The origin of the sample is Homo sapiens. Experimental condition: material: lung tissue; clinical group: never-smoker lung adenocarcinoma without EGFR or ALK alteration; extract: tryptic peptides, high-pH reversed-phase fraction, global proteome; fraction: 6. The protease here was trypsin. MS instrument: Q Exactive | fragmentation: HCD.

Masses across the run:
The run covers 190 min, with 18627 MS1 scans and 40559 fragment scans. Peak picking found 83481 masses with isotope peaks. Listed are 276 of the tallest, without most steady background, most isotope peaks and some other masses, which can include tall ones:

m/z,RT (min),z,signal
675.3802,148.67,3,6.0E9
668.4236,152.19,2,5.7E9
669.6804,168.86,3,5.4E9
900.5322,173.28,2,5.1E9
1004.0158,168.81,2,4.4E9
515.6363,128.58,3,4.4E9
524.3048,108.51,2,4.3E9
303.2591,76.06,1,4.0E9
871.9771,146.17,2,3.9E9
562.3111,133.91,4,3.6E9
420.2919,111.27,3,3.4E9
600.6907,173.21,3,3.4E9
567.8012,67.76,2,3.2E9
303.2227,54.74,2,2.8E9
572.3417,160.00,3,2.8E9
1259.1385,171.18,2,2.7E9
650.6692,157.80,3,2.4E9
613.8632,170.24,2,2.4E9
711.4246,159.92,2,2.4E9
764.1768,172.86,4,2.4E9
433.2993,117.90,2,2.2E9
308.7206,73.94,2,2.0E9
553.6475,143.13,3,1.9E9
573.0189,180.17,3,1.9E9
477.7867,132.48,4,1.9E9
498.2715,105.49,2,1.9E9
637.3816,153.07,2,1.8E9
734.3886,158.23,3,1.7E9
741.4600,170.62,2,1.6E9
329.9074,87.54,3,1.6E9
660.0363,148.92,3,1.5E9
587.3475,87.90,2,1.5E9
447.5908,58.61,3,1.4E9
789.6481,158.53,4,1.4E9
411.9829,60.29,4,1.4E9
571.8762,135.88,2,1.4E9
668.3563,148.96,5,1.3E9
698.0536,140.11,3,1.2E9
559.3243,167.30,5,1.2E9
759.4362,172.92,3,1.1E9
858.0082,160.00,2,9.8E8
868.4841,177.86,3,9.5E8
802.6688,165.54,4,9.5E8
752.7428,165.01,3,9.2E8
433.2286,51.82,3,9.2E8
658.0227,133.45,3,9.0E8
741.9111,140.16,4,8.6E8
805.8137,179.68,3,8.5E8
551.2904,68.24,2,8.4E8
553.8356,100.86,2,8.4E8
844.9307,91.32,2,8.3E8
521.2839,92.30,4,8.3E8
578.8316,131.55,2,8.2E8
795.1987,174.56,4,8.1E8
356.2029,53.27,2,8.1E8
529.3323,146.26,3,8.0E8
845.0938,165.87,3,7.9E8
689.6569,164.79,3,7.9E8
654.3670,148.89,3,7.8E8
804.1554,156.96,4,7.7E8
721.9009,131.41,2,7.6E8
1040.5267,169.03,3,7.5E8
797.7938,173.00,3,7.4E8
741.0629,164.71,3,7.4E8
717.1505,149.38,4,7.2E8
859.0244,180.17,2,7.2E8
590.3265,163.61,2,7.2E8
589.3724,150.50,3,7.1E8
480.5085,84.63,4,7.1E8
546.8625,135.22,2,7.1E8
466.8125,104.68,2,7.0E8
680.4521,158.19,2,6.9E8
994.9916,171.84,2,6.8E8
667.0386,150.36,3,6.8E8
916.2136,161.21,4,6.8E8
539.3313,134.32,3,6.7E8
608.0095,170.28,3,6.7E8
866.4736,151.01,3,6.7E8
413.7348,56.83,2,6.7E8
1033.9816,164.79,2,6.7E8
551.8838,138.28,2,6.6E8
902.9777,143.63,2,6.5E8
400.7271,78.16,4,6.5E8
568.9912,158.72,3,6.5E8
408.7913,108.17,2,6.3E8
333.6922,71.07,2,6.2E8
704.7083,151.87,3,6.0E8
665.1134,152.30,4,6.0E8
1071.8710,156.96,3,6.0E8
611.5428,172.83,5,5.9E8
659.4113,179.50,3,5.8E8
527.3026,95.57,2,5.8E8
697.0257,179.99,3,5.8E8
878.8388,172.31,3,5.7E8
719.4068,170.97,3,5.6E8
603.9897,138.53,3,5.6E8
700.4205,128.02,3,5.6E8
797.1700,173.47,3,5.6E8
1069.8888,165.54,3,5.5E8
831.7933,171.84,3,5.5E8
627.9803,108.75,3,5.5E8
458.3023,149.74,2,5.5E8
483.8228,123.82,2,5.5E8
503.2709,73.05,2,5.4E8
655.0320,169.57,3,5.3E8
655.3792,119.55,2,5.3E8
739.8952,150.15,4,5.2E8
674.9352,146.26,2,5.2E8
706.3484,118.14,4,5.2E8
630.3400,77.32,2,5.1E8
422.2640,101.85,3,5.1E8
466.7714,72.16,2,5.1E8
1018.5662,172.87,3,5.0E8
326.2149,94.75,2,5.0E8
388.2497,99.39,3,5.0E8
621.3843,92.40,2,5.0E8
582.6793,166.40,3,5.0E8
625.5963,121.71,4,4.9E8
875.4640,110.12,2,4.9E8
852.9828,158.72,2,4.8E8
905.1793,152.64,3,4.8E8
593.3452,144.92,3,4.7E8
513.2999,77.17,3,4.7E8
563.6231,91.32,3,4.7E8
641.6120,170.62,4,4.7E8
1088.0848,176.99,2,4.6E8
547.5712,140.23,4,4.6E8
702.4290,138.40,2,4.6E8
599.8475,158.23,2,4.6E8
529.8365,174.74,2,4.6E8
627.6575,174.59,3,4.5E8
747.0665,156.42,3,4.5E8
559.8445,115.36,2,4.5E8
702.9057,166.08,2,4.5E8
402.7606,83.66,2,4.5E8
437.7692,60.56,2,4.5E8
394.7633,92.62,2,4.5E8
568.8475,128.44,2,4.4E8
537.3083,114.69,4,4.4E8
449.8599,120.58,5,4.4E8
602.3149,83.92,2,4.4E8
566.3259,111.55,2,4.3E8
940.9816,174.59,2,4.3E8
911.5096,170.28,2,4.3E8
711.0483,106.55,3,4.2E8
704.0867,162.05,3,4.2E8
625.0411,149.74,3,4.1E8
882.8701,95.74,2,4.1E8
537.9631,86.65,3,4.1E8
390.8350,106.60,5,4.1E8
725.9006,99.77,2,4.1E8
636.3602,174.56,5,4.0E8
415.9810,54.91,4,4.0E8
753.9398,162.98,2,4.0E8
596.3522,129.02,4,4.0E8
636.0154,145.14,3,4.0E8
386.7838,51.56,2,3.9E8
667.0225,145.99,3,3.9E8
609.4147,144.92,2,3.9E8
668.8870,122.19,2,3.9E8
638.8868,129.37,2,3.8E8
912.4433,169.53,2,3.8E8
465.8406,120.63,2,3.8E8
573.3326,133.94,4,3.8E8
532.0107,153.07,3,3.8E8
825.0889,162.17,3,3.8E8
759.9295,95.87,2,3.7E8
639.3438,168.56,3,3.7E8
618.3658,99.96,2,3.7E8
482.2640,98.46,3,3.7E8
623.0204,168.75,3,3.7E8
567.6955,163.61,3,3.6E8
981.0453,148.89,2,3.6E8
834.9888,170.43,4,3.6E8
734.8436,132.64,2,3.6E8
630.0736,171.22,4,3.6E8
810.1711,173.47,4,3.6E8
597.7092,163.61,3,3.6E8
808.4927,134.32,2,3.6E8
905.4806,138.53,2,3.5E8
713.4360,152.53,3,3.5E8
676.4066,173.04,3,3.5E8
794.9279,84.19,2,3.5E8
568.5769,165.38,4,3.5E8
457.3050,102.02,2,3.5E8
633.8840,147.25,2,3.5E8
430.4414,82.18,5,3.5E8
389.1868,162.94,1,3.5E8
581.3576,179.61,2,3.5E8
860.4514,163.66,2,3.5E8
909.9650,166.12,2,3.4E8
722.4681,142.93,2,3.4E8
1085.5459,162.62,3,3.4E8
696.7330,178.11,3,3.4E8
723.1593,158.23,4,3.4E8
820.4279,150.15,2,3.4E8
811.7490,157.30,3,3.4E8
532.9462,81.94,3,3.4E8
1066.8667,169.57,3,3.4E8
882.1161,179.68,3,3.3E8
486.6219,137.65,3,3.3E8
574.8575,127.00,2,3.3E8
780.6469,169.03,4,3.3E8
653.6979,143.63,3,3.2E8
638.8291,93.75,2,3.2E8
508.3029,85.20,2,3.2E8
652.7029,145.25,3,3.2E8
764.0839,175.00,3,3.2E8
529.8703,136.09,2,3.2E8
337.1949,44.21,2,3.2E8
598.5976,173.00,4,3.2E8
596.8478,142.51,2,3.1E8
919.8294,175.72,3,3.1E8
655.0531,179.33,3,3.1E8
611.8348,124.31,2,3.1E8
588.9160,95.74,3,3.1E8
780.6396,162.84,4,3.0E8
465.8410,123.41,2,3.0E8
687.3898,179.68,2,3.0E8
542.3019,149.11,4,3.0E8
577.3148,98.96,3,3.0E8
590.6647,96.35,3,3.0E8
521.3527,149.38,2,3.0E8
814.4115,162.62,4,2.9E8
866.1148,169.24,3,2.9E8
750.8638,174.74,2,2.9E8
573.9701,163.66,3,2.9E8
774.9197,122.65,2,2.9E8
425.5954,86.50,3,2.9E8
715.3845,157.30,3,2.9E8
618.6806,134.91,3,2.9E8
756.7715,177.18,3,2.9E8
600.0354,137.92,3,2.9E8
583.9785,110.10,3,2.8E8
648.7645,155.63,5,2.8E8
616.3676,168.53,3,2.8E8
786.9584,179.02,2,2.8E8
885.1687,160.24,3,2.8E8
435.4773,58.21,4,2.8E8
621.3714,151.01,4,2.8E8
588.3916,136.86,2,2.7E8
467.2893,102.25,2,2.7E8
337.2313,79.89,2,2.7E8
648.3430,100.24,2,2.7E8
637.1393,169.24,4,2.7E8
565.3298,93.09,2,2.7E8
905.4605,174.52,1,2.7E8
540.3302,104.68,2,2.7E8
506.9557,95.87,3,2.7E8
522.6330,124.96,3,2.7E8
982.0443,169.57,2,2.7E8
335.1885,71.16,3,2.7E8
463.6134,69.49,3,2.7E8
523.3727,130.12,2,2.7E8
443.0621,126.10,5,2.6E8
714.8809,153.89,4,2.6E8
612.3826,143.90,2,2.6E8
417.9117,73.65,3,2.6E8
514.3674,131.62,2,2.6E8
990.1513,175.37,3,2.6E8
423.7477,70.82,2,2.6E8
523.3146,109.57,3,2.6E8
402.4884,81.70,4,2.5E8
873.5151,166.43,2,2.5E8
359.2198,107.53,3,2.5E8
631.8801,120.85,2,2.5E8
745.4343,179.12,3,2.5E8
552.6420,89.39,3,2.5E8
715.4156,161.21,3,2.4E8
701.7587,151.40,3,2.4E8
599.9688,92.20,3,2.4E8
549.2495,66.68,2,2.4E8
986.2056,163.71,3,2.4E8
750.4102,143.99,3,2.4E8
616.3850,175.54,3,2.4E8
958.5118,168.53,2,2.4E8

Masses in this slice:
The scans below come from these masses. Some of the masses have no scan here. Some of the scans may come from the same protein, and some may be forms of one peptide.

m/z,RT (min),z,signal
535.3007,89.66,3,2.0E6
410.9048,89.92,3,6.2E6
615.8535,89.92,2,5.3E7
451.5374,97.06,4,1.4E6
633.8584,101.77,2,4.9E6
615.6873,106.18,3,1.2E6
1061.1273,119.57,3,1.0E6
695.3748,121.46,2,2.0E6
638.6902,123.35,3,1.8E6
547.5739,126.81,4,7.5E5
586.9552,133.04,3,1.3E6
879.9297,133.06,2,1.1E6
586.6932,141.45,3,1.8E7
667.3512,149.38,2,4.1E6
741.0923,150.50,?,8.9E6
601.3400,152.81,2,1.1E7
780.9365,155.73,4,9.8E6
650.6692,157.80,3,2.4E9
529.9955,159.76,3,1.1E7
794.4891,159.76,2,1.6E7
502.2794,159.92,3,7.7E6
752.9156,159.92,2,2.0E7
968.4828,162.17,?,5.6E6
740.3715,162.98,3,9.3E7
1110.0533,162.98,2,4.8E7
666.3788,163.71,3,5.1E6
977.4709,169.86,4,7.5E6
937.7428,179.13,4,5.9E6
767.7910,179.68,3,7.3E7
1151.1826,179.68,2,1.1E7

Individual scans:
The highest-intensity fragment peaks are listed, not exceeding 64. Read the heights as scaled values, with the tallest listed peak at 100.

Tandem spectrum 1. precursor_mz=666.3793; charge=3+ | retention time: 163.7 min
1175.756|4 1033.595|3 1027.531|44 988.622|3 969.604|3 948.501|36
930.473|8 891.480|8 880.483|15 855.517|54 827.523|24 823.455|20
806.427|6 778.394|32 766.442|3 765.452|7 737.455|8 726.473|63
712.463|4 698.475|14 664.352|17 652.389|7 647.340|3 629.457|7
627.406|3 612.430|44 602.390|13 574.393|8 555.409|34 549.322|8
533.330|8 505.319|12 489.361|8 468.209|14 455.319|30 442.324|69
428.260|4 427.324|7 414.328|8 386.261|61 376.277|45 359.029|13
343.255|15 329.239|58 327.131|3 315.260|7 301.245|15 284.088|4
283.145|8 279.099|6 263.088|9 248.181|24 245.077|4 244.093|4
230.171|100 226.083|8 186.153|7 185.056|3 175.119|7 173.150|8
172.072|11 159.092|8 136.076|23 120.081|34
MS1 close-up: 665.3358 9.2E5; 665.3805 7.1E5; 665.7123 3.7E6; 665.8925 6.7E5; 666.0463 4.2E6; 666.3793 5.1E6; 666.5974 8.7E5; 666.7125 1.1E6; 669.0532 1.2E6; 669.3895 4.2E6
Fragment assignments: {"230.17": "cleaved tag", "442.32": "b2", "726.47": "b5", "329.24": "b1", "855.52": "b6", "1027.53": "y6", "612.43": "b4", "120.08": "imm(F)", "555.41": "b3", "455.32": "PK[TMT6plex] internal", "827.52": "a6", "136.08": "imm(Y)", "301.25": "a1", "880.48": "PK[TMT6plex]FYD internal", "698.48": "a5", "602.39": "PK[TMT6plex]F internal", "172.07": "GN internal", "263.09": "y2", "226.08": "NE-H2O internal", "930.47": "y5", "414.33": "a2", "765.45": "PK[TMT6plex]FY internal", "427.32": "PK[TMT6plex]-CO internal", "279.10": "YD internal", "244.09": "NE internal", "245.08": "y2-H2O"}
Peptide call: [TMT6plex]-VILGNELPK[TMT6plex]FYDE as its M+2 isotope [confident, 99%]
Protein: Proteasome subunit beta type-9 (PSMB9, P28065)

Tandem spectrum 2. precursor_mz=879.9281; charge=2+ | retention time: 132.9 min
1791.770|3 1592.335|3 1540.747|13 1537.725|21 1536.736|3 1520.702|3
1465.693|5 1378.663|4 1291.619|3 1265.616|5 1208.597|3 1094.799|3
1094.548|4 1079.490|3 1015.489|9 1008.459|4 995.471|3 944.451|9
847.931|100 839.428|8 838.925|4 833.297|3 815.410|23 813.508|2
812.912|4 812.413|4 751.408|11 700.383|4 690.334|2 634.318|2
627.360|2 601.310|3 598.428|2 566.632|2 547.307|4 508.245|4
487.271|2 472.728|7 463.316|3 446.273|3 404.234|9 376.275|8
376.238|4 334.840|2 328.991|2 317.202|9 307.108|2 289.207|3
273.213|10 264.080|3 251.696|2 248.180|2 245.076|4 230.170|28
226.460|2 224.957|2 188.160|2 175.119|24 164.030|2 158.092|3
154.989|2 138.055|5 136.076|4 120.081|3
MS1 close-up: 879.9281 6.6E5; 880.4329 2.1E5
Fragment assignments: {"847.93": "precursor-CH4SO²⁺", "230.17": "cleaved tag", "175.12": "y1", "815.41": "b6-CH4SO", "751.41": "y7", "1015.49": "b8-CH4SO", "317.20": "b1", "404.23": "b2", "944.45": "b7-CH4SO", "700.38": "b5-CH4SO", "1378.66": "y13-CH4SO", "1094.55": "y10", "376.24": "a2", "1008.46": "b7", "289.21": "a1", "995.47": "y9", "1291.62": "y12-CH4SO", "120.08": "imm(F)", "601.31": "b4-CH4SO", "446.27": "y4", "1208.60": "y11", "158.09": "y1-NH3", "1079.49": "b8", "487.27": "b3-CH4SO"}
Peptide call: [TMT6plex]-SSM[Oxidation]NVDEAFSSLAR [confident, 99%]
Protein: Ras-related protein Rab-13 (RAB13, P51153)

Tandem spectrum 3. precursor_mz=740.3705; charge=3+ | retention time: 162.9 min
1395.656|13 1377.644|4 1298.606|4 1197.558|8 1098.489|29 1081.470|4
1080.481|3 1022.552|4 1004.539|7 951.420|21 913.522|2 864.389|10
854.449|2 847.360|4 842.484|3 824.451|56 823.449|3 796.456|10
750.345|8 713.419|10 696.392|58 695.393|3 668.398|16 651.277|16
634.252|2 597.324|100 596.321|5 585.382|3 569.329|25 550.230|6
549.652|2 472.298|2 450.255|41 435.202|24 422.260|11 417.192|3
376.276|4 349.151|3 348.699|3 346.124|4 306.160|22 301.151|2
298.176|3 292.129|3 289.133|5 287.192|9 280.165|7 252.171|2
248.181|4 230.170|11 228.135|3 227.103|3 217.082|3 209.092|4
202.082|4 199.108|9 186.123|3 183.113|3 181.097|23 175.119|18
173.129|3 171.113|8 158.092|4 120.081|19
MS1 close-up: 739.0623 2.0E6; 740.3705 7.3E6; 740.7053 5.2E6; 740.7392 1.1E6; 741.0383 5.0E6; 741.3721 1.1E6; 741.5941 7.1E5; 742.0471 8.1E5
Fragment assignments: {"597.32": "b3", "696.39": "b4", "824.45": "b5", "450.26": "b2", "1098.49": "y9", "569.33": "a3", "435.20": "y3", "181.10": "PT-H2O internal", "306.16": "y2", "951.42": "y8", "120.08": "imm(F)", "175.12": "y1", "651.28": "y5", "668.40": "a4", "1395.66": "y12", "230.17": "cleaved tag", "422.26": "a2", "796.46": "a5", "864.39": "y7", "287.19": "b1", "199.11": "PT internal", "750.35": "y6", "1197.56": "y10", "171.11": "PT-CO internal", "1004.54": "b7-H2O", "280.17": "PTV-H2O internal", "550.23": "y4", "289.13": "y2-NH3", "1022.55": "b7", "158.09": "y1-NH3", "1081.47": "y9-NH3", "1298.61": "y11", "1377.64": "y12-H2O", "202.08": "SN internal", "847.36": "y7-NH3", "346.12": "TDE internal", "298.18": "PTV internal", "349.15": "FSN internal", "1080.48": "y9-H2O", "417.19": "y3-H2O", "217.08": "TD internal", "228.14": "VQ internal", "301.15": "SNV internal", "634.25": "y5-NH3"}
Peptide call: [TMT6plex]-GYFVQPTVFSNVTDEMR [confident, 99%]
Protein: Aldehyde dehydrogenase 1A1 (ALDH1A1, P00352)

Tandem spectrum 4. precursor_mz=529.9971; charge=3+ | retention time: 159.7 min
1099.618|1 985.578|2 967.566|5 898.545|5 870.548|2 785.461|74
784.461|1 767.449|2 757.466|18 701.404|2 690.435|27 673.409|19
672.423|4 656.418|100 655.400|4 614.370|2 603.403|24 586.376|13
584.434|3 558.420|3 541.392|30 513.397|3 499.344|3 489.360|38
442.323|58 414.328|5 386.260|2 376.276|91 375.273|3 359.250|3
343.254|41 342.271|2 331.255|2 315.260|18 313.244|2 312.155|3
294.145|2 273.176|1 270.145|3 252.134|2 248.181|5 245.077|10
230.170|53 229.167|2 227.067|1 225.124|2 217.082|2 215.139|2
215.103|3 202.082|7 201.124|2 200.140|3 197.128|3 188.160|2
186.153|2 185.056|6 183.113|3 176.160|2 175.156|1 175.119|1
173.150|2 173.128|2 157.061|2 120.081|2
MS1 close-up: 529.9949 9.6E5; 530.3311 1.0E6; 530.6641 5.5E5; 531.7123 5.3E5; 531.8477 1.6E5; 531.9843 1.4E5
Fragment assignments: {"656.42": "b4", "376.28": "y1", "785.46": "b5", "442.32": "b2", "230.17": "cleaved tag", "343.25": "b1", "489.36": "y2", "541.39": "b3", "690.44": "y4", "603.40": "y3", "673.41": "y4-NH3", "315.26": "a1", "757.47": "a5", "586.38": "y3-NH3", "245.08": "DE internal", "202.08": "SN internal", "414.33": "a2", "898.55": "b6", "967.57": "b7-H2O", "672.42": "y4-H2O", "183.11": "LS-H2O internal", "215.10": "VD internal", "513.40": "a3", "359.25": "y1-NH3", "201.12": "LS internal", "767.45": "b5-H2O", "217.08": "DE-CO internal", "870.55": "a6", "985.58": "b7", "173.13": "LS-CO internal", "1099.62": "b8", "227.07": "DE-H2O internal"}
Peptide call: [TMT6plex]-IVVDELSNLK[TMT6plex] [confident, 99%]
Protein: ASNSD1 upstream open reading frame protein (ASDURF, L0R819)

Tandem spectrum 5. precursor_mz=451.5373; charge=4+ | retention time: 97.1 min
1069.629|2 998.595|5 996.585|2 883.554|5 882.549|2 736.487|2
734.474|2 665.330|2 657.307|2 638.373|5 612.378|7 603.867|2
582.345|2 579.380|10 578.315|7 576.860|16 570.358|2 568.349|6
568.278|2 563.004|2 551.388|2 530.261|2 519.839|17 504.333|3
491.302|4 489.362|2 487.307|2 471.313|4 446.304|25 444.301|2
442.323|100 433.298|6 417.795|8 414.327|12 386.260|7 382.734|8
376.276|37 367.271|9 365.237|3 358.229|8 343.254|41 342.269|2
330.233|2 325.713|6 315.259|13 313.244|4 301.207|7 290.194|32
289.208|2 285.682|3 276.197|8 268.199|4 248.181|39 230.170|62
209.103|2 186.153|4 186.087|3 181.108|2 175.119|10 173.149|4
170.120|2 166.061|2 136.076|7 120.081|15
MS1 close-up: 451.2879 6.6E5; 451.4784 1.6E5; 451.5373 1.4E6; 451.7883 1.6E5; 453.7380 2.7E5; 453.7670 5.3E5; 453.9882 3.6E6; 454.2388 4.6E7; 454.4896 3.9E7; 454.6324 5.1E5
Fragment assignments: {"442.32": "b2", "230.17": "cleaved tag", "343.25": "b1", "376.28": "y1", "290.19": "b3²⁺", "446.30": "y4²⁺", "519.84": "y5²⁺", "576.86": "y6²⁺", "120.08": "imm(F)", "315.26": "a1", "414.33": "a2", "579.38": "b3", "367.27": "y2²⁺", "417.80": "y3²⁺", "382.73": "b5²⁺", "612.38": "y7²⁺", "325.71": "b4²⁺", "568.35": "y6-NH3²⁺", "186.09": "AN internal", "603.87": "y7-NH3²⁺", "551.39": "a3", "209.10": "HA internal", "181.11": "HA-CO internal"}
Peptide call: [TMT6plex]-LVHANFGTK[TMT6plex]K[TMT6plex] as its M+1 isotope [confident, 99%]
Protein: Transferrin receptor protein 1 (TFRC, P02786)

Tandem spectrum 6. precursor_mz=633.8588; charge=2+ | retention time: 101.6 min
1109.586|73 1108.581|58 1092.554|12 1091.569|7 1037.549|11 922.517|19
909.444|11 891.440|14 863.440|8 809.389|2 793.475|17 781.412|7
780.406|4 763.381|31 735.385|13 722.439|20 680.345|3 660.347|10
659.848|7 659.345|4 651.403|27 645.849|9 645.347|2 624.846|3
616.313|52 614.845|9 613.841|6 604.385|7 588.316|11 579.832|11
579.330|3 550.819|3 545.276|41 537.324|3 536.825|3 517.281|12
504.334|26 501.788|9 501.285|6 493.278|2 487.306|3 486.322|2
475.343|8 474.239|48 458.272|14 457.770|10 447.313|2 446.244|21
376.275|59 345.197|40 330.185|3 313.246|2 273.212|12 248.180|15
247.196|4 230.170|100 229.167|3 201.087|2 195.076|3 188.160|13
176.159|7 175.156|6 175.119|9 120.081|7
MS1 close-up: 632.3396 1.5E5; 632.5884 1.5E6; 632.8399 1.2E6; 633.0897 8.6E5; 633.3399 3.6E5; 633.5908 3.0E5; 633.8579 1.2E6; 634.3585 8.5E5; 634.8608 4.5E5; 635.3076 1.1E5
Fragment assignments: {"230.17": "cleaved tag", "376.28": "y1", "616.31": "b4", "474.24": "b2", "545.28": "b3", "345.20": "b1", "763.38": "b5", "651.40": "y3", "504.33": "y2", "446.24": "a2", "722.44": "y4", "922.52": "y6", "793.48": "y5", "891.44": "b6", "735.39": "a5", "517.28": "a3", "588.32": "a4", "863.44": "a6", "120.08": "imm(F)", "487.31": "y2-NH3", "624.85": "precursor-H2O²⁺", "201.09": "EA internal", "486.32": "y2-H2O"}
Peptide call: [TMT6plex]-DEAAFQK[TMT6plex] [confident, 99%]
Protein: Protein S100-A4 (S100A4, P26447)

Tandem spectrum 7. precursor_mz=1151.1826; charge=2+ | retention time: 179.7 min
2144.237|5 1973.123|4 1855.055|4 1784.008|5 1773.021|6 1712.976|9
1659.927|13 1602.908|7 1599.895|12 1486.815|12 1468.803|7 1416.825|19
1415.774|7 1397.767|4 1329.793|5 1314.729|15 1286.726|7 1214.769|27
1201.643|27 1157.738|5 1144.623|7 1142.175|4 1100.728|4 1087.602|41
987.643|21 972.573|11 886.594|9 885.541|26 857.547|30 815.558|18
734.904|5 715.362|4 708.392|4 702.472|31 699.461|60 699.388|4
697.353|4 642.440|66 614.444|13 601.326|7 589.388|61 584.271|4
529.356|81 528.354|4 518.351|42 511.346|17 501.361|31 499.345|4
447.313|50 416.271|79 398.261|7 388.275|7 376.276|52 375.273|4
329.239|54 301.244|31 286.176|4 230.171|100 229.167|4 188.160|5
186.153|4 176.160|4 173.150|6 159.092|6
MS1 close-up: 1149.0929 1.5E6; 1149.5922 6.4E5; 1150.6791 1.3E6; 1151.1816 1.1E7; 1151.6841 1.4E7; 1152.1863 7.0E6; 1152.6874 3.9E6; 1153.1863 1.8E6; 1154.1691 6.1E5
Fragment assignments: {"230.17": "cleaved tag", "529.36": "b3", "416.27": "b2", "642.44": "b4", "589.39": "y4", "699.46": "b5", "329.24": "b1", "376.28": "y1", "447.31": "y2", "518.35": "y3", "1087.60": "b8", "301.24": "a1", "702.47": "y5", "501.36": "a3", "857.55": "a6", "1214.77": "y11", "1201.64": "b10", "885.54": "b6", "987.64": "y8", "1416.83": "y13", "815.56": "y6", "511.35": "b3-H2O", "1314.73": "b11", "614.44": "a4", "1659.93": "y15", "1486.82": "b13", "1599.90": "b14", "972.57": "b7", "886.59": "y7", "1712.98": "b15", "398.26": "b2-H2O", "1415.77": "b12", "1602.91": "y14", "1144.62": "b9", "388.28": "a2", "1286.73": "a11", "1468.80": "b13-H2O", "1773.02": "y16", "159.09": "imm(W)", "1784.01": "b16", "1157.74": "y10", "1329.79": "y12", "1397.77": "b12-H2O", "1142.18": "precursor-H2O²⁺", "286.18": "ITA internal", "1855.06": "b17", "1973.12": "y18", "1100.73": "y9"}
Peptide call: [TMT6plex]-VSLLGWSDGGITALIAAAK[TMT6plex] [confident, 99%]
Protein: Serine hydrolase BPHL (BPHL, Q86WA6)

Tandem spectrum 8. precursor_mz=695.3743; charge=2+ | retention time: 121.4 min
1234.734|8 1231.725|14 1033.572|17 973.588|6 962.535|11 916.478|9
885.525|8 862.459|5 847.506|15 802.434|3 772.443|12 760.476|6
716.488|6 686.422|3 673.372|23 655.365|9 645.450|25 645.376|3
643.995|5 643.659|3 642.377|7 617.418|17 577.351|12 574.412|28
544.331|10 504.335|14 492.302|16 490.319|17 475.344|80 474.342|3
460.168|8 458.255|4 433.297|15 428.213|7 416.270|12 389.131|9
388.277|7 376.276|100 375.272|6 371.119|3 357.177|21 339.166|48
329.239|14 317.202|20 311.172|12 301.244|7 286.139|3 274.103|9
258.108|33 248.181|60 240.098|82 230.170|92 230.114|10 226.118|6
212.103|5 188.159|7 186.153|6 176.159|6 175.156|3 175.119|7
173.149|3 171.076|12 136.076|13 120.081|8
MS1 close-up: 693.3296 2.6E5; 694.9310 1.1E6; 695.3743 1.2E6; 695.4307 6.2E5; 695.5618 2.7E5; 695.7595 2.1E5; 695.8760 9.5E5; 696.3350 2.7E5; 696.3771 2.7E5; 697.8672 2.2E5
Fragment assignments: {"376.28": "y1", "230.17": "cleaved tag", "240.10": "b3-H2O", "475.34": "y2", "339.17": "b4-H2O", "258.11": "b3", "574.41": "y3", "645.45": "y4", "357.18": "b4", "1033.57": "y8", "847.51": "y6", "171.08": "b2", "962.54": "y7", "230.11": "a3", "389.13": "ADSD internal", "274.10": "ADS internal", "428.21": "b5", "760.48": "y5", "286.14": "VAD internal"}
Peptide call: [Acetyl]-AGSVADSDAVVK[TMT6plex] [confident, 99%]
Protein: Galectin-related protein (LGALSL, Q3ZCW2)
Further peaks fit a co-eluting peptide: [TMT6plex]-SVQEVLQK[TMT6plex] [z=2] - b2 416.27, y2 504.34, b3 544.33, y3 617.42, b4 673.37, y4 716.49, b5 772.44, b6 885.53, y6 973.59

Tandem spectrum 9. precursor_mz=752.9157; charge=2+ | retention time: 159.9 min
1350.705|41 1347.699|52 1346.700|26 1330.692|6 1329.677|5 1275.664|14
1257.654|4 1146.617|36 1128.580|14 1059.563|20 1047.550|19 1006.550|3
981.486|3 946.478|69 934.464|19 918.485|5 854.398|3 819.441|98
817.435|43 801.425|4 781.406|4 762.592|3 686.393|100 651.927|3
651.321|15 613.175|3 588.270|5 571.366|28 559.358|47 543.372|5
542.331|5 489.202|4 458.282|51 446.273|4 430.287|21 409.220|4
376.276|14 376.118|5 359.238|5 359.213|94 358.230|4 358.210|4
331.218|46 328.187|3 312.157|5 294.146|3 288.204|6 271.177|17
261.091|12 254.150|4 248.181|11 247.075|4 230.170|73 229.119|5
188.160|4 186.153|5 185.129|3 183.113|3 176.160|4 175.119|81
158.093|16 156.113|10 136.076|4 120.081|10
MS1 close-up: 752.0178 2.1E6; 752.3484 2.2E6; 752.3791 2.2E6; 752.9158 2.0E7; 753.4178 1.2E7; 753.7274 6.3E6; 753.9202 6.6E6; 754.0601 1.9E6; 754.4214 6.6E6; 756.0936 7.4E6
Fragment assignments: {"686.39": "b4", "819.44": "y7", "359.21": "b1", "175.12": "y1", "230.17": "cleaved tag", "946.48": "b6", "458.28": "b2", "559.36": "y5", "331.22": "a1", "817.44": "b5", "1146.62": "y10", "571.37": "b3", "430.29": "a2", "1059.56": "b7", "1047.55": "y9", "934.46": "y8", "271.18": "y2-NH3", "158.09": "y1-NH3", "1128.58": "b8-H2O", "261.09": "ME internal", "288.20": "y2", "359.24": "y3", "542.33": "y5-NH3", "229.12": "ID internal", "376.12": "DME internal", "543.37": "a3", "918.49": "a6", "247.08": "DM internal", "446.27": "y4", "489.20": "IDME internal", "801.43": "y7-H2O", "185.13": "AL internal", "328.19": "VID internal"}
Peptide call: [TMT6plex]-EVIDMELSALR [confident, 99%]
Protein: E3 ubiquitin-protein ligase RNF213 (RNF213, Q63HN8)

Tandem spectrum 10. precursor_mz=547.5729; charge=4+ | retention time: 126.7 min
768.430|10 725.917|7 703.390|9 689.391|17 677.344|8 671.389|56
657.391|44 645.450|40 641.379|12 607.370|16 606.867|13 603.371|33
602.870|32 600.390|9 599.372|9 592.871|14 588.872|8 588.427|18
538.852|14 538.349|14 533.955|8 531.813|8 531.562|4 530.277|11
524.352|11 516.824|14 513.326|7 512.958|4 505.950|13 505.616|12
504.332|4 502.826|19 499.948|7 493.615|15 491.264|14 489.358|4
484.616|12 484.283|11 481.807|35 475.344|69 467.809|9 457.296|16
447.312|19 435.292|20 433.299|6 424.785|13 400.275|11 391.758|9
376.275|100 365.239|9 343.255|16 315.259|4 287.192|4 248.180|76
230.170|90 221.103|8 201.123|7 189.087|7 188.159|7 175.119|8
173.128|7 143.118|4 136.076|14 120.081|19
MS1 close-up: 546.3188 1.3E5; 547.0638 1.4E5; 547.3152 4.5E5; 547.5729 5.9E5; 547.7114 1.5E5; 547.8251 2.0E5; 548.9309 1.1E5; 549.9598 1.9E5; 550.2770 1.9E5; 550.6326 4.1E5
Fragment assignments: {"376.28": "y1", "230.17": "cleaved tag", "475.34": "y2", "645.45": "y4", "435.29": "b6²⁺", "588.43": "y3", "136.08": "imm(Y)", "516.82": "b7²⁺", "400.28": "b2", "391.76": "y5²⁺", "600.39": "b4", "703.39": "b10²⁺", "533.96": "b12³⁺", "287.19": "b1"}
Peptide call: [TMT6plex]-GLLSIRYPM[Oxidation]EHGIVK[TMT6plex] [confident, 99%]
Protein: Alpha-centractin (ACTR1A, P61163)

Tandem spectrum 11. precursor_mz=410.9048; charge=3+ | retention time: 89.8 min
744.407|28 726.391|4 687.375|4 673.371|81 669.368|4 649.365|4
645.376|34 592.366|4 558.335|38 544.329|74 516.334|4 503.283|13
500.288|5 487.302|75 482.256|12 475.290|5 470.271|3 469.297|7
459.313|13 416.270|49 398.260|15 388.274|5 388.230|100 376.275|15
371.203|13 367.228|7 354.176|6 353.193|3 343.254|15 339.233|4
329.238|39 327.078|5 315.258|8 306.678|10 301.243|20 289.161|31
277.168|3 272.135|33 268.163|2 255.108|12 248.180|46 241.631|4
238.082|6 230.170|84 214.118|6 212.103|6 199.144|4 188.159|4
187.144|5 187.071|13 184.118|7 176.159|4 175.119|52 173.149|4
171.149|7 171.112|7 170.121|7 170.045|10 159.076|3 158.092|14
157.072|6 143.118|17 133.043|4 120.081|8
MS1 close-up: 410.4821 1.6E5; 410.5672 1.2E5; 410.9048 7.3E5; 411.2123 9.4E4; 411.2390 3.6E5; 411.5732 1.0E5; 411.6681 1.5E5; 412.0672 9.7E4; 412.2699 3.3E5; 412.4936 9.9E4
Fragment assignments: {"388.23": "y3", "230.17": "cleaved tag", "673.37": "b5", "487.30": "b3", "544.33": "b4", "175.12": "y1", "416.27": "b2", "329.24": "b1", "558.34": "y5", "645.38": "a5", "272.14": "y2-NH3", "289.16": "y2", "744.41": "b6", "301.24": "a1", "143.12": "AV-CO internal", "398.26": "b2-H2O", "158.09": "y1-NH3", "187.07": "GE internal", "459.31": "a3", "371.20": "y3-NH3", "171.15": "VV-CO internal", "469.30": "b3-H2O", "171.11": "AV internal", "214.12": "VN internal", "388.27": "a2", "669.37": "y6-H2O", "516.33": "a4", "199.14": "VV internal", "687.38": "y6", "726.39": "b6-H2O", "159.08": "SA internal", "470.27": "y4-NH3"}
Peptide call: [TMT6plex]-VSAGEAVVNR [confident, 99%]
Protein: Proteasome subunit beta type-9 (PSMB9, P28065)

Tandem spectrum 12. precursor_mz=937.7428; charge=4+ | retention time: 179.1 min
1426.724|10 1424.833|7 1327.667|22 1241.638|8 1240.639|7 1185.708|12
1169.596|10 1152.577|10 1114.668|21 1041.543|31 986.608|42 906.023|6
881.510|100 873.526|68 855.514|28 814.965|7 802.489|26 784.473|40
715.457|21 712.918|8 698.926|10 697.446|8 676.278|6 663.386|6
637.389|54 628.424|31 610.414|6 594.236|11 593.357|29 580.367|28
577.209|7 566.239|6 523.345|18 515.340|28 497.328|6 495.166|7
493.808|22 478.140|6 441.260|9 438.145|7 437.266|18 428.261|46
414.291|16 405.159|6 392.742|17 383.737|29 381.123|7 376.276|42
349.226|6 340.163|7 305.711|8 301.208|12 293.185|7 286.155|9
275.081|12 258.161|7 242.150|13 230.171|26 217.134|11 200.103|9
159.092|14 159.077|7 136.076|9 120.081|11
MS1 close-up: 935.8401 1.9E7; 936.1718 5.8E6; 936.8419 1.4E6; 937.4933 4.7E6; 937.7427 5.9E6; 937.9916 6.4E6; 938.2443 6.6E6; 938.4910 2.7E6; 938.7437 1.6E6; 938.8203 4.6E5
Fragment assignments: {"881.51": "y6", "873.53": "b7", "637.39": "y4", "986.61": "b8", "376.28": "y1", "784.47": "b6-H2O", "1041.54": "y7", "628.42": "b4", "515.34": "b3", "855.51": "b7-H2O", "580.37": "y3", "802.49": "b6", "230.17": "cleaved tag", "1327.67": "y10", "1114.67": "b9", "715.46": "b5", "523.35": "y2", "414.29": "b2", "159.09": "imm(W)", "242.15": "LQ internal", "275.08": "NC[Carbamidomethyl] internal", "301.21": "b1", "1185.71": "b10", "120.08": "imm(F)", "1152.58": "y8-NH3", "1169.60": "y8", "286.16": "VW internal", "441.26": "y6²⁺", "136.08": "imm(Y)", "200.10": "QA internal", "1241.64": "y9+i", "697.45": "b5-H2O", "258.16": "VW-CO internal", "159.08": "SA internal", "1424.83": "b13-H2O", "495.17": "NC[Carbamidomethyl]YG internal", "438.15": "NC[Carbamidomethyl]Y internal", "381.12": "C[Carbamidomethyl]YG internal", "1240.64": "y9", "497.33": "b3-H2O", "610.41": "b4-H2O", "405.16": "C[Carbamidomethyl]PF internal"}
Peptide call: [TMT6plex]-AITISSALQAGTVWVNC[Carbamidomethyl]YGVVSAQC[Carbamidomethyl]PFGGFK[TMT6plex] as its M+1 isotope [confident, 98%]
Protein: Aldehyde dehydrogenase 1A1 (ALDH1A1, P00352)

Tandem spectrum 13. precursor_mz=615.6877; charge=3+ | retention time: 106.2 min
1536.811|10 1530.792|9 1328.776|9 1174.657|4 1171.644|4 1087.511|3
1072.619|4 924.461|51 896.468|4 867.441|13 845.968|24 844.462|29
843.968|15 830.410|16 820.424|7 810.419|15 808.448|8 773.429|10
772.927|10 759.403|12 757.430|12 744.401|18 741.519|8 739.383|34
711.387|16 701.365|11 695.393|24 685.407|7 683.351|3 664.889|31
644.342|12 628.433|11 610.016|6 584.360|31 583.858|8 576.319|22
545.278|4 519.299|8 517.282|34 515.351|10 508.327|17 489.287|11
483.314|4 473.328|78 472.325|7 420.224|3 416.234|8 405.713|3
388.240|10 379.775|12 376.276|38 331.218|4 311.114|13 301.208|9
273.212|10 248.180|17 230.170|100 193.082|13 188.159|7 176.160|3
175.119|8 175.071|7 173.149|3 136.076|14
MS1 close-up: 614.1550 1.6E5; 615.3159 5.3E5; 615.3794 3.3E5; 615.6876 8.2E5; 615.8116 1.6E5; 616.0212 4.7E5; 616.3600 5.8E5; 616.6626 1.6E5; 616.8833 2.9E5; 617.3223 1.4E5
Fragment assignments: {"230.17": "cleaved tag", "376.28": "y1", "517.28": "b3", "664.89": "y9²⁺", "508.33": "y6²⁺", "830.41": "b6", "379.78": "y4²⁺", "628.43": "y3-NH3", "701.37": "b5", "489.29": "a3", "515.35": "y2-NH3", "773.43": "y11²⁺+i", "388.24": "b2", "772.93": "y11²⁺", "273.21": "a1", "1328.78": "y9", "301.21": "b1", "741.52": "y4-NH3", "610.02": "precursor-NH3³⁺", "683.35": "b5-H2O", "1087.51": "b8"}
Peptide call: [TMT6plex]-ASEPSEQELLRK[TMT6plex] [confident, 99%]
Protein: NADPH--cytochrome P450 reductase (POR, P16435)

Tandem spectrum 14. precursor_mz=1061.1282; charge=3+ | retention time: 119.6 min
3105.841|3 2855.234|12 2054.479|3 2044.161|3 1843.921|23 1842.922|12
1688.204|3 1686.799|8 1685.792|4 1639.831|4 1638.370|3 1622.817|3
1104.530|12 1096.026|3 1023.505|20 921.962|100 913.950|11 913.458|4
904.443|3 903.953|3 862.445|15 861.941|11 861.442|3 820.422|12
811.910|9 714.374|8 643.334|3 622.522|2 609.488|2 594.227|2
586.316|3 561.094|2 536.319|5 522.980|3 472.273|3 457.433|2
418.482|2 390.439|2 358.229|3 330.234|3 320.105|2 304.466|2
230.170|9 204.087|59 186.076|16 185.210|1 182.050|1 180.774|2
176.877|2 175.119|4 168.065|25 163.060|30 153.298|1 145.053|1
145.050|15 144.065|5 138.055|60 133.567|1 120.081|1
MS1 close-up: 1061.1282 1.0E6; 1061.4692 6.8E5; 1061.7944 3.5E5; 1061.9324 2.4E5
Fragment assignments: {"921.96": "Y1²⁺", "138.06": "HexNAc fragment oxonium", "204.09": "HexNAc oxonium", "168.07": "HexNAc-2H2O oxonium", "1843.92": "Y1+i", "1023.51": "Y2²⁺", "186.08": "HexNAc-H2O oxonium", "862.45": "b6+i", "1104.53": "b8", "820.42": "Y0²⁺", "1842.92": "Y1", "230.17": "cleaved tag", "714.37": "b5", "144.07": "HexNAc fragment oxonium", "536.32": "y4", "175.12": "y1", "1639.83": "Y0", "358.23": "b1", "861.44": "b6", "330.23": "a1", "472.27": "b2", "586.32": "b3", "643.33": "b4", "120.08": "imm(F)"}
Peptide call: [TMT6plex]-QNNGAFN[Glycan:HexNAc2Hex7]ETLFR as its M+1 isotope [fairly confident, 90%]
Protein: Transferrin receptor protein 1 (TFRC, P02786)

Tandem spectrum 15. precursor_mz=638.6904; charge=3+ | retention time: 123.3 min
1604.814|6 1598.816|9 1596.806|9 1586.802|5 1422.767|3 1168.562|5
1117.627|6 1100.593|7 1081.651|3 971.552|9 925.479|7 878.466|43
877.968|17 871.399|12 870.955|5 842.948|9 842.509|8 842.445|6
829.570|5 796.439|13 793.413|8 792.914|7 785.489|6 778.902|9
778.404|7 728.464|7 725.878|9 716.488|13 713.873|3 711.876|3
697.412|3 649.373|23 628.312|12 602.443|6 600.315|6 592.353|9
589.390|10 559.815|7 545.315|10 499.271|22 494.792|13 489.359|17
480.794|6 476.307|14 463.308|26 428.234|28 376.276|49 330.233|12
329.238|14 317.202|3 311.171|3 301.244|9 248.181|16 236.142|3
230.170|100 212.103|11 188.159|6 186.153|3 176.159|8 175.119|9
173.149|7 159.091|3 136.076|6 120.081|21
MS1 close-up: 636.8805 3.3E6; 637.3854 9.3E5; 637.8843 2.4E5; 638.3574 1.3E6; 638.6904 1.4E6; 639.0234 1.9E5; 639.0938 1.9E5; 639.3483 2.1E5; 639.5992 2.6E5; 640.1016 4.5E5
Fragment assignments: {"230.17": "cleaved tag", "376.28": "y1", "463.31": "y2", "649.37": "y4", "120.08": "imm(F)", "476.31": "b2", "329.24": "b1", "494.79": "b7²⁺", "796.44": "y5", "589.39": "b3", "592.35": "y3", "971.55": "b7-NH3", "725.88": "b11²⁺", "301.24": "a1", "842.51": "b6-NH3", "793.41": "y12²⁺+i", "728.46": "b4-NH3", "792.91": "y12²⁺", "925.48": "y6", "1100.59": "b8-NH3", "1117.63": "b8", "785.49": "b5-NH3", "1168.56": "y9"}
Peptide call: [TMT6plex]-VFIRGGEEFGESK[TMT6plex] as its M+1 isotope [confident, 99%]
Protein: E3 ubiquitin-protein ligase RNF213 (RNF213, Q63HN8)

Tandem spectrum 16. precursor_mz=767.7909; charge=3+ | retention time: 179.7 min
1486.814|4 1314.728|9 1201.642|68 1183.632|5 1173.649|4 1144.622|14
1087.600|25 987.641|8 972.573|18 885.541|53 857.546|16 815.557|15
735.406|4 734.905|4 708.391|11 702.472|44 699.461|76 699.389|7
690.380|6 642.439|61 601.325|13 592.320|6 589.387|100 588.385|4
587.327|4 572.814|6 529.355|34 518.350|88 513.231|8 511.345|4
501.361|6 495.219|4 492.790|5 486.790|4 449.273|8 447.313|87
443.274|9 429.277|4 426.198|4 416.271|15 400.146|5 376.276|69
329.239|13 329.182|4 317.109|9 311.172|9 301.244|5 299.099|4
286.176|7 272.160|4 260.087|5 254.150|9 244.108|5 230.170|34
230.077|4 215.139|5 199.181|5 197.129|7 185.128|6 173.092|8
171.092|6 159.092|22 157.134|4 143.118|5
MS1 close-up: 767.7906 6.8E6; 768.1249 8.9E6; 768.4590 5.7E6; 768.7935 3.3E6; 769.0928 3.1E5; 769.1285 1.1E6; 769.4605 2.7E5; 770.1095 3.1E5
Same neutral mass as scan 7, at another charge and at about the same time. The peaks in common include that scan's b13, y1, y2, y3, y4, y5, y6 and y8.
Fragment assignments: {"589.39": "y4", "518.35": "y3", "447.31": "y2", "699.46": "b5", "376.28": "y1", "1201.64": "b10", "642.44": "b4", "885.54": "b6", "702.47": "y5", "230.17": "cleaved tag", "529.36": "b3", "1087.60": "b8", "159.09": "imm(W)", "972.57": "b7", "857.55": "a6", "416.27": "b2", "815.56": "y6", "1144.62": "b9", "329.24": "b1", "1314.73": "b11", "254.15": "GIT-H2O internal", "317.11": "SDGG internal", "173.09": "TA internal", "987.64": "y8", "197.13": "IT-H2O internal", "286.18": "ITA internal", "501.36": "a3", "185.13": "AL internal", "244.11": "GW internal", "1183.63": "b10-H2O", "215.14": "IT internal", "301.24": "a1", "260.09": "SDG internal", "230.08": "DGG internal", "1173.65": "a10", "511.35": "b3-H2O", "1486.81": "b13", "272.16": "GIT internal", "157.13": "AL-CO internal", "329.18": "GGIT internal"}
Peptide call: [TMT6plex]-VSLLGWSDGGITALIAAAK[TMT6plex] [confident, 99%]
Protein: Serine hydrolase BPHL (BPHL, Q86WA6)

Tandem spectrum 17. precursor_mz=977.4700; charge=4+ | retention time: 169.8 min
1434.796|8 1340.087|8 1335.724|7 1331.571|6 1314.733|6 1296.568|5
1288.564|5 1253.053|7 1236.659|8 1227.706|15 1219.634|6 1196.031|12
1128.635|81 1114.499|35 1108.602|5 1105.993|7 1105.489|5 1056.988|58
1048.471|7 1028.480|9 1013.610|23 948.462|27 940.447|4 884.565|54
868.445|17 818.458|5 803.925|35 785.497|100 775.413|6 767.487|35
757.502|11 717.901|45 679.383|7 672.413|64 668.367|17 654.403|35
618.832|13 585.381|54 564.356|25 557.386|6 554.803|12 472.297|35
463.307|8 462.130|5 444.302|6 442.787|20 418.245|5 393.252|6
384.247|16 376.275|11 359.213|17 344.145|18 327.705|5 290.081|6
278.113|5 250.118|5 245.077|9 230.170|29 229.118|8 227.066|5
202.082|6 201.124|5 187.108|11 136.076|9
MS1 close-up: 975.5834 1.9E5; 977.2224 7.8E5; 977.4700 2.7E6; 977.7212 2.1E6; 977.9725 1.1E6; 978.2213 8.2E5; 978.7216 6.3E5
Fragment assignments: {"785.50": "b5", "1128.64": "b8", "672.41": "b4", "1056.99": "y16²⁺", "884.57": "b6", "585.38": "b3", "717.90": "y10²⁺", "803.93": "y12²⁺", "654.40": "b4-H2O", "767.49": "b5-H2O", "472.30": "b2", "1114.50": "y17²⁺", "230.17": "cleaved tag", "948.46": "y14²⁺", "564.36": "y3", "1013.61": "b7", "344.15": "VED internal", "868.45": "y13²⁺", "668.37": "y9²⁺", "359.21": "b1", "1227.71": "b9", "618.83": "y8²⁺", "554.80": "y7²⁺", "1196.03": "y18²⁺", "376.28": "y1", "187.11": "VS internal", "757.50": "a5", "245.08": "ED internal", "1028.48": "y15²⁺", "136.08": "imm(Y)", "463.31": "y2", "229.12": "VE internal", "1434.80": "y10", "1236.66": "y8", "1340.09": "y21²⁺", "1105.99": "y17-NH3²⁺", "1253.05": "y19²⁺", "679.38": "y4", "1048.47": "y16-NH3²⁺", "1335.72": "y9", "1331.57": "y21-NH3²⁺", "775.41": "y11²⁺", "202.08": "SN internal", "1219.63": "y8-NH3", "557.39": "a3", "290.08": "C[Carbamidomethyl]E internal", "1314.73": "b10", "444.30": "a2", "227.07": "ED-H2O internal", "462.13": "C[Carbamidomethyl]EGD internal", "418.25": "y5²⁺", "1108.60": "y7", "818.46": "y5-NH3", "1105.49": "y17-H2O²⁺", "250.12": "NY-CO internal", "201.12": "IS internal", "1296.57": "y20²⁺", "278.11": "NY internal"}
Peptide call: [TMT6plex]-ELISLVEDVSSNYDGC[Carbamidomethyl]C[Carbamidomethyl]EGDVVQC[Carbamidomethyl]IRDTSK[TMT6plex] as its M+1 isotope [confident, 99%]
Protein: Afamin (AFM, P43652)

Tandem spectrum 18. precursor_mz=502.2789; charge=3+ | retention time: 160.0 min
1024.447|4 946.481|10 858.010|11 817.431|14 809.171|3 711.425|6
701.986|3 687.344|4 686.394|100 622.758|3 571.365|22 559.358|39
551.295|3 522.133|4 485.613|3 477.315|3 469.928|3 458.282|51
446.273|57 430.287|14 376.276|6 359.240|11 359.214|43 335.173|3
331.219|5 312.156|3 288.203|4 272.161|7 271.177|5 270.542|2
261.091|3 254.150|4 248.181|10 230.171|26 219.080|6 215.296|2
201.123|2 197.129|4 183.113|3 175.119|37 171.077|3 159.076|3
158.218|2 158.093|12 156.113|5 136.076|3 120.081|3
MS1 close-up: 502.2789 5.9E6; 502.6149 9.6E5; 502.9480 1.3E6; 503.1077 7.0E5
The same neutral mass as scan 9, at another charge and at about the same time. The peaks in common include scan 9's b4, b5, b6, y1, y2, y3, y4 and y5.
Fragment assignments: {"686.39": "b4", "446.27": "y4", "458.28": "b2", "359.21": "b1", "559.36": "y5", "175.12": "y1", "230.17": "cleaved tag", "571.37": "b3", "430.29": "a2", "817.43": "b5", "158.09": "y1-NH3", "359.24": "y3", "946.48": "b6", "272.16": "LSA internal", "331.22": "a1", "271.18": "y2-NH3", "288.20": "y2", "254.15": "LSA-H2O internal", "183.11": "LS-H2O internal", "261.09": "ME internal", "159.08": "SA internal", "201.12": "LS internal"}
Peptide call: [TMT6plex]-EVIDMELSALR [confident, 99%]
Protein: E3 ubiquitin-protein ligase RNF213 (RNF213, Q63HN8)

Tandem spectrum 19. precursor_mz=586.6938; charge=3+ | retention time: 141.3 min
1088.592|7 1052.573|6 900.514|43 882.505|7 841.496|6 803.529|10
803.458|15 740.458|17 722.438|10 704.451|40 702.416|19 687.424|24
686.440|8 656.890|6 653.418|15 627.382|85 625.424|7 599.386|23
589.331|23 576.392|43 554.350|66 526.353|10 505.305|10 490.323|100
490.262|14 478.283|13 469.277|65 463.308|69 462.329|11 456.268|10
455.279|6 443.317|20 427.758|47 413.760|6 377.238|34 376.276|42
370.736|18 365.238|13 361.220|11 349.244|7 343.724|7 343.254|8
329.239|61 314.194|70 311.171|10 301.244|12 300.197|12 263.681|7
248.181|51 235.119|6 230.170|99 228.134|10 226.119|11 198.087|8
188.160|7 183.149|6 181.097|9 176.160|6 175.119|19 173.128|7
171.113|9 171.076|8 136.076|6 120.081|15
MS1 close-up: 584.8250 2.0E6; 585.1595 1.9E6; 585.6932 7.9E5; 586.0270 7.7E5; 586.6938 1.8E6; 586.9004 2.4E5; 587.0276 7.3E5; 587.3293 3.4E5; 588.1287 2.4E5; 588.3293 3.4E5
Fragment assignments: {"490.32": "b2", "230.17": "cleaved tag", "627.38": "b3", "314.19": "b3²⁺", "463.31": "y2", "469.28": "b6-H2O²⁺", "427.76": "b5²⁺", "576.39": "y3", "376.28": "y1", "704.45": "y4", "377.24": "b1", "687.42": "y4-NH3", "599.39": "a3", "370.74": "b4²⁺", "740.46": "b4", "120.08": "imm(F)", "478.28": "b6²⁺", "462.33": "a2", "228.13": "LN internal", "686.44": "y4-H2O", "343.72": "y4-H2O²⁺", "349.24": "a1"}
Peptide call: [TMT6plex]-FLHLNTVQLSK[TMT6plex] [confident, 99%]
Protein: GPI ethanolamine phosphate transferase 2, catalytic subunit (PIGG, Q5H8A4)

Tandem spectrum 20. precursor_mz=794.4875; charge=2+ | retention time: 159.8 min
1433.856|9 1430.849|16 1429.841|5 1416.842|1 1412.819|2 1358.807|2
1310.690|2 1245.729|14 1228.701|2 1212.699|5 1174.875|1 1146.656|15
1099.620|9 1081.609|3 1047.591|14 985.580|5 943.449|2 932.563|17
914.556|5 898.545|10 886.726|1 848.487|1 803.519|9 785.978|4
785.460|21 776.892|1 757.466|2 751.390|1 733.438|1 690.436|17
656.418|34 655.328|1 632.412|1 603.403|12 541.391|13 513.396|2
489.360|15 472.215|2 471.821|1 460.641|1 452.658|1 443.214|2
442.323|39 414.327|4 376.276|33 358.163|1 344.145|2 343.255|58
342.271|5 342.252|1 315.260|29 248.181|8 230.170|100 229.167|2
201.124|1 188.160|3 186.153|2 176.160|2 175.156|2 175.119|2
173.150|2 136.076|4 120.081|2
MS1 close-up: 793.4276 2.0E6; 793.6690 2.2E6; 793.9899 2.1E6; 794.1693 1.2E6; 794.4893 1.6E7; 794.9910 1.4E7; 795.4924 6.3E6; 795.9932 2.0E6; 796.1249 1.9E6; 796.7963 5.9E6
The same neutral mass as scan 4, in a different charge state and at about the same time. The peaks in common include that scan's b5, b6, b7, b8, y1, y2, y3 and y4.
Fragment assignments: {"230.17": "cleaved tag", "343.26": "b1", "442.32": "b2", "656.42": "b4", "376.28": "y1", "315.26": "a1", "785.46": "b5", "690.44": "y4", "932.56": "y6", "489.36": "y2", "1146.66": "y8", "1047.59": "y7", "1245.73": "y9", "541.39": "b3", "603.40": "y3", "898.55": "b6", "1099.62": "b8", "803.52": "y5", "1212.70": "b9", "914.56": "y6-H2O", "985.58": "b7", "414.33": "a2", "785.98": "precursor-NH3²⁺", "1081.61": "b8-H2O", "1228.70": "y9-NH3", "344.15": "VDE internal", "513.40": "a3", "443.21": "VVDE internal", "757.47": "a5", "358.16": "DEL internal", "201.12": "LS internal"}
Peptide call: [TMT6plex]-IVVDELSNLK[TMT6plex] [confident, 99%]
Protein: ASNSD1 upstream open reading frame protein (ASDURF, L0R819)

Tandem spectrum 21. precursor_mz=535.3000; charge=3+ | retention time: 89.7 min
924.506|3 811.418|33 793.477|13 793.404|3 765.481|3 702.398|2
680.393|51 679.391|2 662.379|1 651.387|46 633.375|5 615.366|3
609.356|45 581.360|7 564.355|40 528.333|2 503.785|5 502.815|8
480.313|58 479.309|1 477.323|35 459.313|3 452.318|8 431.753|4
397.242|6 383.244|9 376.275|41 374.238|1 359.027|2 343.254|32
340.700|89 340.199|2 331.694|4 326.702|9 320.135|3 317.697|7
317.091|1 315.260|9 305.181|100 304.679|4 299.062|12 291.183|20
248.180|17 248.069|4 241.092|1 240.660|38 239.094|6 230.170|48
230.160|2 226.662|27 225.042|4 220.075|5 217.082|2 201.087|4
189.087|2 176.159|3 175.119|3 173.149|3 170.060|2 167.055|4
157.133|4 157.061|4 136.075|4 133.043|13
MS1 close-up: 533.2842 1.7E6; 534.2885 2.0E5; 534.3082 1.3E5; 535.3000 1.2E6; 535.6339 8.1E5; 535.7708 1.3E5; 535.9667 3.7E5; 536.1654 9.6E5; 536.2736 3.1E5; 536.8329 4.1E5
Fragment assignments: {"305.18": "b3²⁺", "340.70": "b4²⁺", "480.31": "b2", "680.39": "b4", "230.17": "cleaved tag", "651.39": "y4", "609.36": "b3", "376.28": "y1", "564.36": "y3", "240.66": "b2²⁺", "477.32": "y2", "811.42": "y5", "343.25": "b1", "793.48": "b5", "133.04": "imm(C(cam))", "315.26": "a1", "452.32": "a2", "581.36": "a3", "397.24": "b5²⁺", "220.08": "C[Carbamidomethyl]S-CO internal", "633.38": "y4-H2O", "201.09": "EA internal", "331.69": "b4-H2O²⁺", "248.07": "C[Carbamidomethyl]S internal", "765.48": "a5", "793.40": "y5-H2O", "459.31": "y2-H2O", "924.51": "y6", "189.09": "ST internal", "230.16": "y2-H2O²⁺", "662.38": "b4-H2O"}
Peptide call: [TMT6plex]-LHEAIC[Carbamidomethyl]SSTK[TMT6plex] [confident, 99%]
Protein: E3 ubiquitin-protein ligase RNF213 (RNF213, Q63HN8)

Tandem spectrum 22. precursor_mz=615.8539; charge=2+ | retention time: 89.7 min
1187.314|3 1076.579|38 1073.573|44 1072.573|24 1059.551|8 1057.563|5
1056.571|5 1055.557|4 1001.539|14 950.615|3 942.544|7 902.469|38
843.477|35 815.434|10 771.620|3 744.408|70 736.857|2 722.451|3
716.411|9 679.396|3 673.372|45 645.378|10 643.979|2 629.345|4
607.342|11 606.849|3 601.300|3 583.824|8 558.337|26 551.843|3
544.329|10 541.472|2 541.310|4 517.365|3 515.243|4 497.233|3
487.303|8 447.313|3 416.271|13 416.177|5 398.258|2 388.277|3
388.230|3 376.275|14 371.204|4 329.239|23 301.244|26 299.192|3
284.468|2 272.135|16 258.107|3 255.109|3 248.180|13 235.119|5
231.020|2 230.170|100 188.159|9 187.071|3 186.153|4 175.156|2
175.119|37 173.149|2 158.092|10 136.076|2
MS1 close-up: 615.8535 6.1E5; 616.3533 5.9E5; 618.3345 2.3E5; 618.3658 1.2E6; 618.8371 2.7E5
Same neutral mass as scan 11, in a different charge state and at about the same time. Recurring here: scan 11's b2, b3, b4, b5, b6, y1, y3 and y5.
Fragment assignments: {"230.17": "cleaved tag", "744.41": "b6", "673.37": "b5", "902.47": "y9", "175.12": "y1", "843.48": "b7", "558.34": "y5", "301.24": "a1", "329.24": "b1", "272.14": "y2-NH3", "416.27": "b2", "607.34": "precursor-NH3²⁺", "544.33": "b4", "158.09": "y1-NH3", "815.43": "y8", "645.38": "a5", "716.41": "a6", "487.30": "b3", "942.54": "b8", "371.20": "y3-NH3", "541.31": "y5-NH3", "606.85": "precursor-H2O²⁺", "258.11": "AGE internal", "388.28": "a2", "388.23": "y3", "187.07": "GE internal", "398.26": "b2-H2O"}
Peptide call: [TMT6plex]-VSAGEAVVNR [confident, 99%]
Protein: Proteasome subunit beta type-9 (PSMB9, P28065)

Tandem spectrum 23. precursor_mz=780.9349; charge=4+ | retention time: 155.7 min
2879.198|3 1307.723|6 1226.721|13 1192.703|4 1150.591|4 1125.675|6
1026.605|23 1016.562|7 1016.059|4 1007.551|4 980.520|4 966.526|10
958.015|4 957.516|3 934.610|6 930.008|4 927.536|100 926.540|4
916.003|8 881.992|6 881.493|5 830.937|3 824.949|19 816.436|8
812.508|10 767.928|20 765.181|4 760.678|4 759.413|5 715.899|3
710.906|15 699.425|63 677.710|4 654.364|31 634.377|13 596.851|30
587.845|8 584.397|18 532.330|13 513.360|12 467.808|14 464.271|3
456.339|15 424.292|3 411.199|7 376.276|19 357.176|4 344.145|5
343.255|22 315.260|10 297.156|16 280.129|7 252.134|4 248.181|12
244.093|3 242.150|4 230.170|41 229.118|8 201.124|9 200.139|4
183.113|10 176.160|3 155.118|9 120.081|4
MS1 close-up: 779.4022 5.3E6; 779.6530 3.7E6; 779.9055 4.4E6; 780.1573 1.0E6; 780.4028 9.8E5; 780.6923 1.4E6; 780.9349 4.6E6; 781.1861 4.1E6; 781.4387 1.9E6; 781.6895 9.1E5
Fragment assignments: {"927.54": "b7", "699.43": "b5", "230.17": "cleaved tag", "654.36": "y7²⁺", "596.85": "y6²⁺", "1026.61": "b8", "343.26": "b1", "767.93": "y9²⁺", "376.28": "y1", "824.95": "y10²⁺", "584.40": "b4", "456.34": "b2", "710.91": "y8²⁺", "467.81": "y4²⁺", "532.33": "y5²⁺", "513.36": "b3", "315.26": "a1", "812.51": "b6", "183.11": "SL-H2O internal", "201.12": "SL internal", "916.00": "y12-H2O²⁺", "816.44": "y10-NH3²⁺", "587.85": "y6-H2O²⁺", "229.12": "DL internal", "881.99": "y11²⁺+i", "1125.68": "b9", "1307.72": "y7", "934.61": "y4", "759.41": "y9-NH3²⁺", "881.49": "y11²⁺", "344.15": "DLD internal", "242.15": "LGA internal", "1192.70": "y6", "357.18": "LGAD internal", "244.09": "GAD internal", "424.29": "y3²⁺"}
Peptide call: [TMT6plex]-ILGADLDVVM[Oxidation]SLNNLDEESNK[TMT6plex]K[TMT6plex] [confident, 99%]
Protein: NADPH--cytochrome P450 reductase (POR, P16435)

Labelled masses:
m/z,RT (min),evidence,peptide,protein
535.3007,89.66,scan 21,[TMT6plex]-LHEAIC[Carbamidomethyl]SSTK[TMT6plex],RNF213
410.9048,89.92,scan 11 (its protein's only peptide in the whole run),[TMT6plex]-VSAGEAVVNR,PSMB9 (rests on one peptide)
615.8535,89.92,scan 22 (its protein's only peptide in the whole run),[TMT6plex]-VSAGEAVVNR,PSMB9 (rests on one peptide)
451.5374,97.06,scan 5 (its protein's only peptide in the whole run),[TMT6plex]-LVHANFGTK[TMT6plex]K[TMT6plex] as its M+1 isotope,TFRC (rests on one peptide)
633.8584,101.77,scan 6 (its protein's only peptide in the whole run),[TMT6plex]-DEAAFQK[TMT6plex],S100A4 (rests on one peptide)
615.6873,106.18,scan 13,[TMT6plex]-ASEPSEQELLRK[TMT6plex],POR
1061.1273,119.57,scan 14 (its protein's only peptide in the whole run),[TMT6plex]-QNNGAFN[Glycan:HexNAc2Hex7]ETLFR as its M+1 isotope,TFRC (rests on one peptide)
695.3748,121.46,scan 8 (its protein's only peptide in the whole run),[Acetyl]-AGSVADSDAVVK[TMT6plex],LGALSL (rests on one peptide)
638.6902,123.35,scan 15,[TMT6plex]-VFIRGGEEFGESK[TMT6plex] as its M+1 isotope,RNF213
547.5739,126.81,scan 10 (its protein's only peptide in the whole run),[TMT6plex]-GLLSIRYPM[Oxidation]EHGIVK[TMT6plex],ACTR1A (rests on one peptide)
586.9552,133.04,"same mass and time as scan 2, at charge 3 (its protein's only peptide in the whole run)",[TMT6plex]-SSM[Oxidation]NVDEAFSSLAR,RAB13 (rests on one peptide)
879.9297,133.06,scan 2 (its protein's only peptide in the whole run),[TMT6plex]-SSM[Oxidation]NVDEAFSSLAR,RAB13 (rests on one peptide)
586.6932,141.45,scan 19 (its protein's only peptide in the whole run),[TMT6plex]-FLHLNTVQLSK[TMT6plex],PIGG (rests on one peptide)
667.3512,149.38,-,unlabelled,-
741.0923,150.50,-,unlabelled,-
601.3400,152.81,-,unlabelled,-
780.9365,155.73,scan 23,[TMT6plex]-ILGADLDVVM[Oxidation]SLNNLDEESNK[TMT6plex]K[TMT6plex],POR
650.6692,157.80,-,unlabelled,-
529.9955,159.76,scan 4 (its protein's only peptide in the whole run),[TMT6plex]-IVVDELSNLK[TMT6plex],ASDURF (rests on one peptide)
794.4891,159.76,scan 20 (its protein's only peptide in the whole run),[TMT6plex]-IVVDELSNLK[TMT6plex],ASDURF (rests on one peptide)
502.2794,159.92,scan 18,[TMT6plex]-EVIDMELSALR,RNF213
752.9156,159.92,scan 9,[TMT6plex]-EVIDMELSALR,RNF213
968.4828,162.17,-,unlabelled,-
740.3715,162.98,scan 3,[TMT6plex]-GYFVQPTVFSNVTDEMR,ALDH1A1
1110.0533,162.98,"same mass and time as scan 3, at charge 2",[TMT6plex]-GYFVQPTVFSNVTDEMR,ALDH1A1
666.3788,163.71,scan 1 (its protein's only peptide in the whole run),[TMT6plex]-VILGNELPK[TMT6plex]FYDE as its M+2 isotope,PSMB9 (rests on one peptide)
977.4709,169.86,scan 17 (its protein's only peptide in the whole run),[TMT6plex]-ELISLVEDVSSNYDGC[Carbamidomethyl]C[Carbamidomethyl]EGDVVQC[Carbamidomethyl]IRDTSK[TMT6plex] as its M+1 isotope,AFM (rests on one peptide)
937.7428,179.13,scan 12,[TMT6plex]-AITISSALQAGTVWVNC[Carbamidomethyl]YGVVSAQC[Carbamidomethyl]PFGGFK[TMT6plex] as its M+1 isotope,ALDH1A1
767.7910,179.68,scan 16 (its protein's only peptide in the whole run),[TMT6plex]-VSLLGWSDGGITALIAAAK[TMT6plex],BPHL (rests on one peptide)
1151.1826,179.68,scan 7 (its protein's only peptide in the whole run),[TMT6plex]-VSLLGWSDGGITALIAAAK[TMT6plex],BPHL (rests on one peptide)

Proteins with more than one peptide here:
- Scans 1, 11 and 22: 2 peptides of Proteasome subunit beta type-9 (PSMB9, P28065). These scans cover residues 40-49 and 207-219 of its 219 residues.
- Scans 3 and 12: 2 peptides of Aldehyde dehydrogenase 1A1 (ALDH1A1, P00352). These scans cover residues 379-395 and 440-470 of its 501 residues.
- Scans 5 and 14: 2 peptides of Transferrin receptor protein 1 (TFRC, P02786). These scans cover residues 232-241 and 721-732 of its 760 residues.
- Scans 9, 15, 18 and 21: 3 peptides of E3 ubiquitin-protein ligase RNF213 (RNF213, Q63HN8). These scans cover residues 400-412, 851-860 and 2137-2147 of its 5207 residues.
- Scans 13 and 23: 2 peptides of NADPH--cytochrome P450 reductase (POR, P16435). These scans cover residues 337-358 and 393-404 of its 677 residues.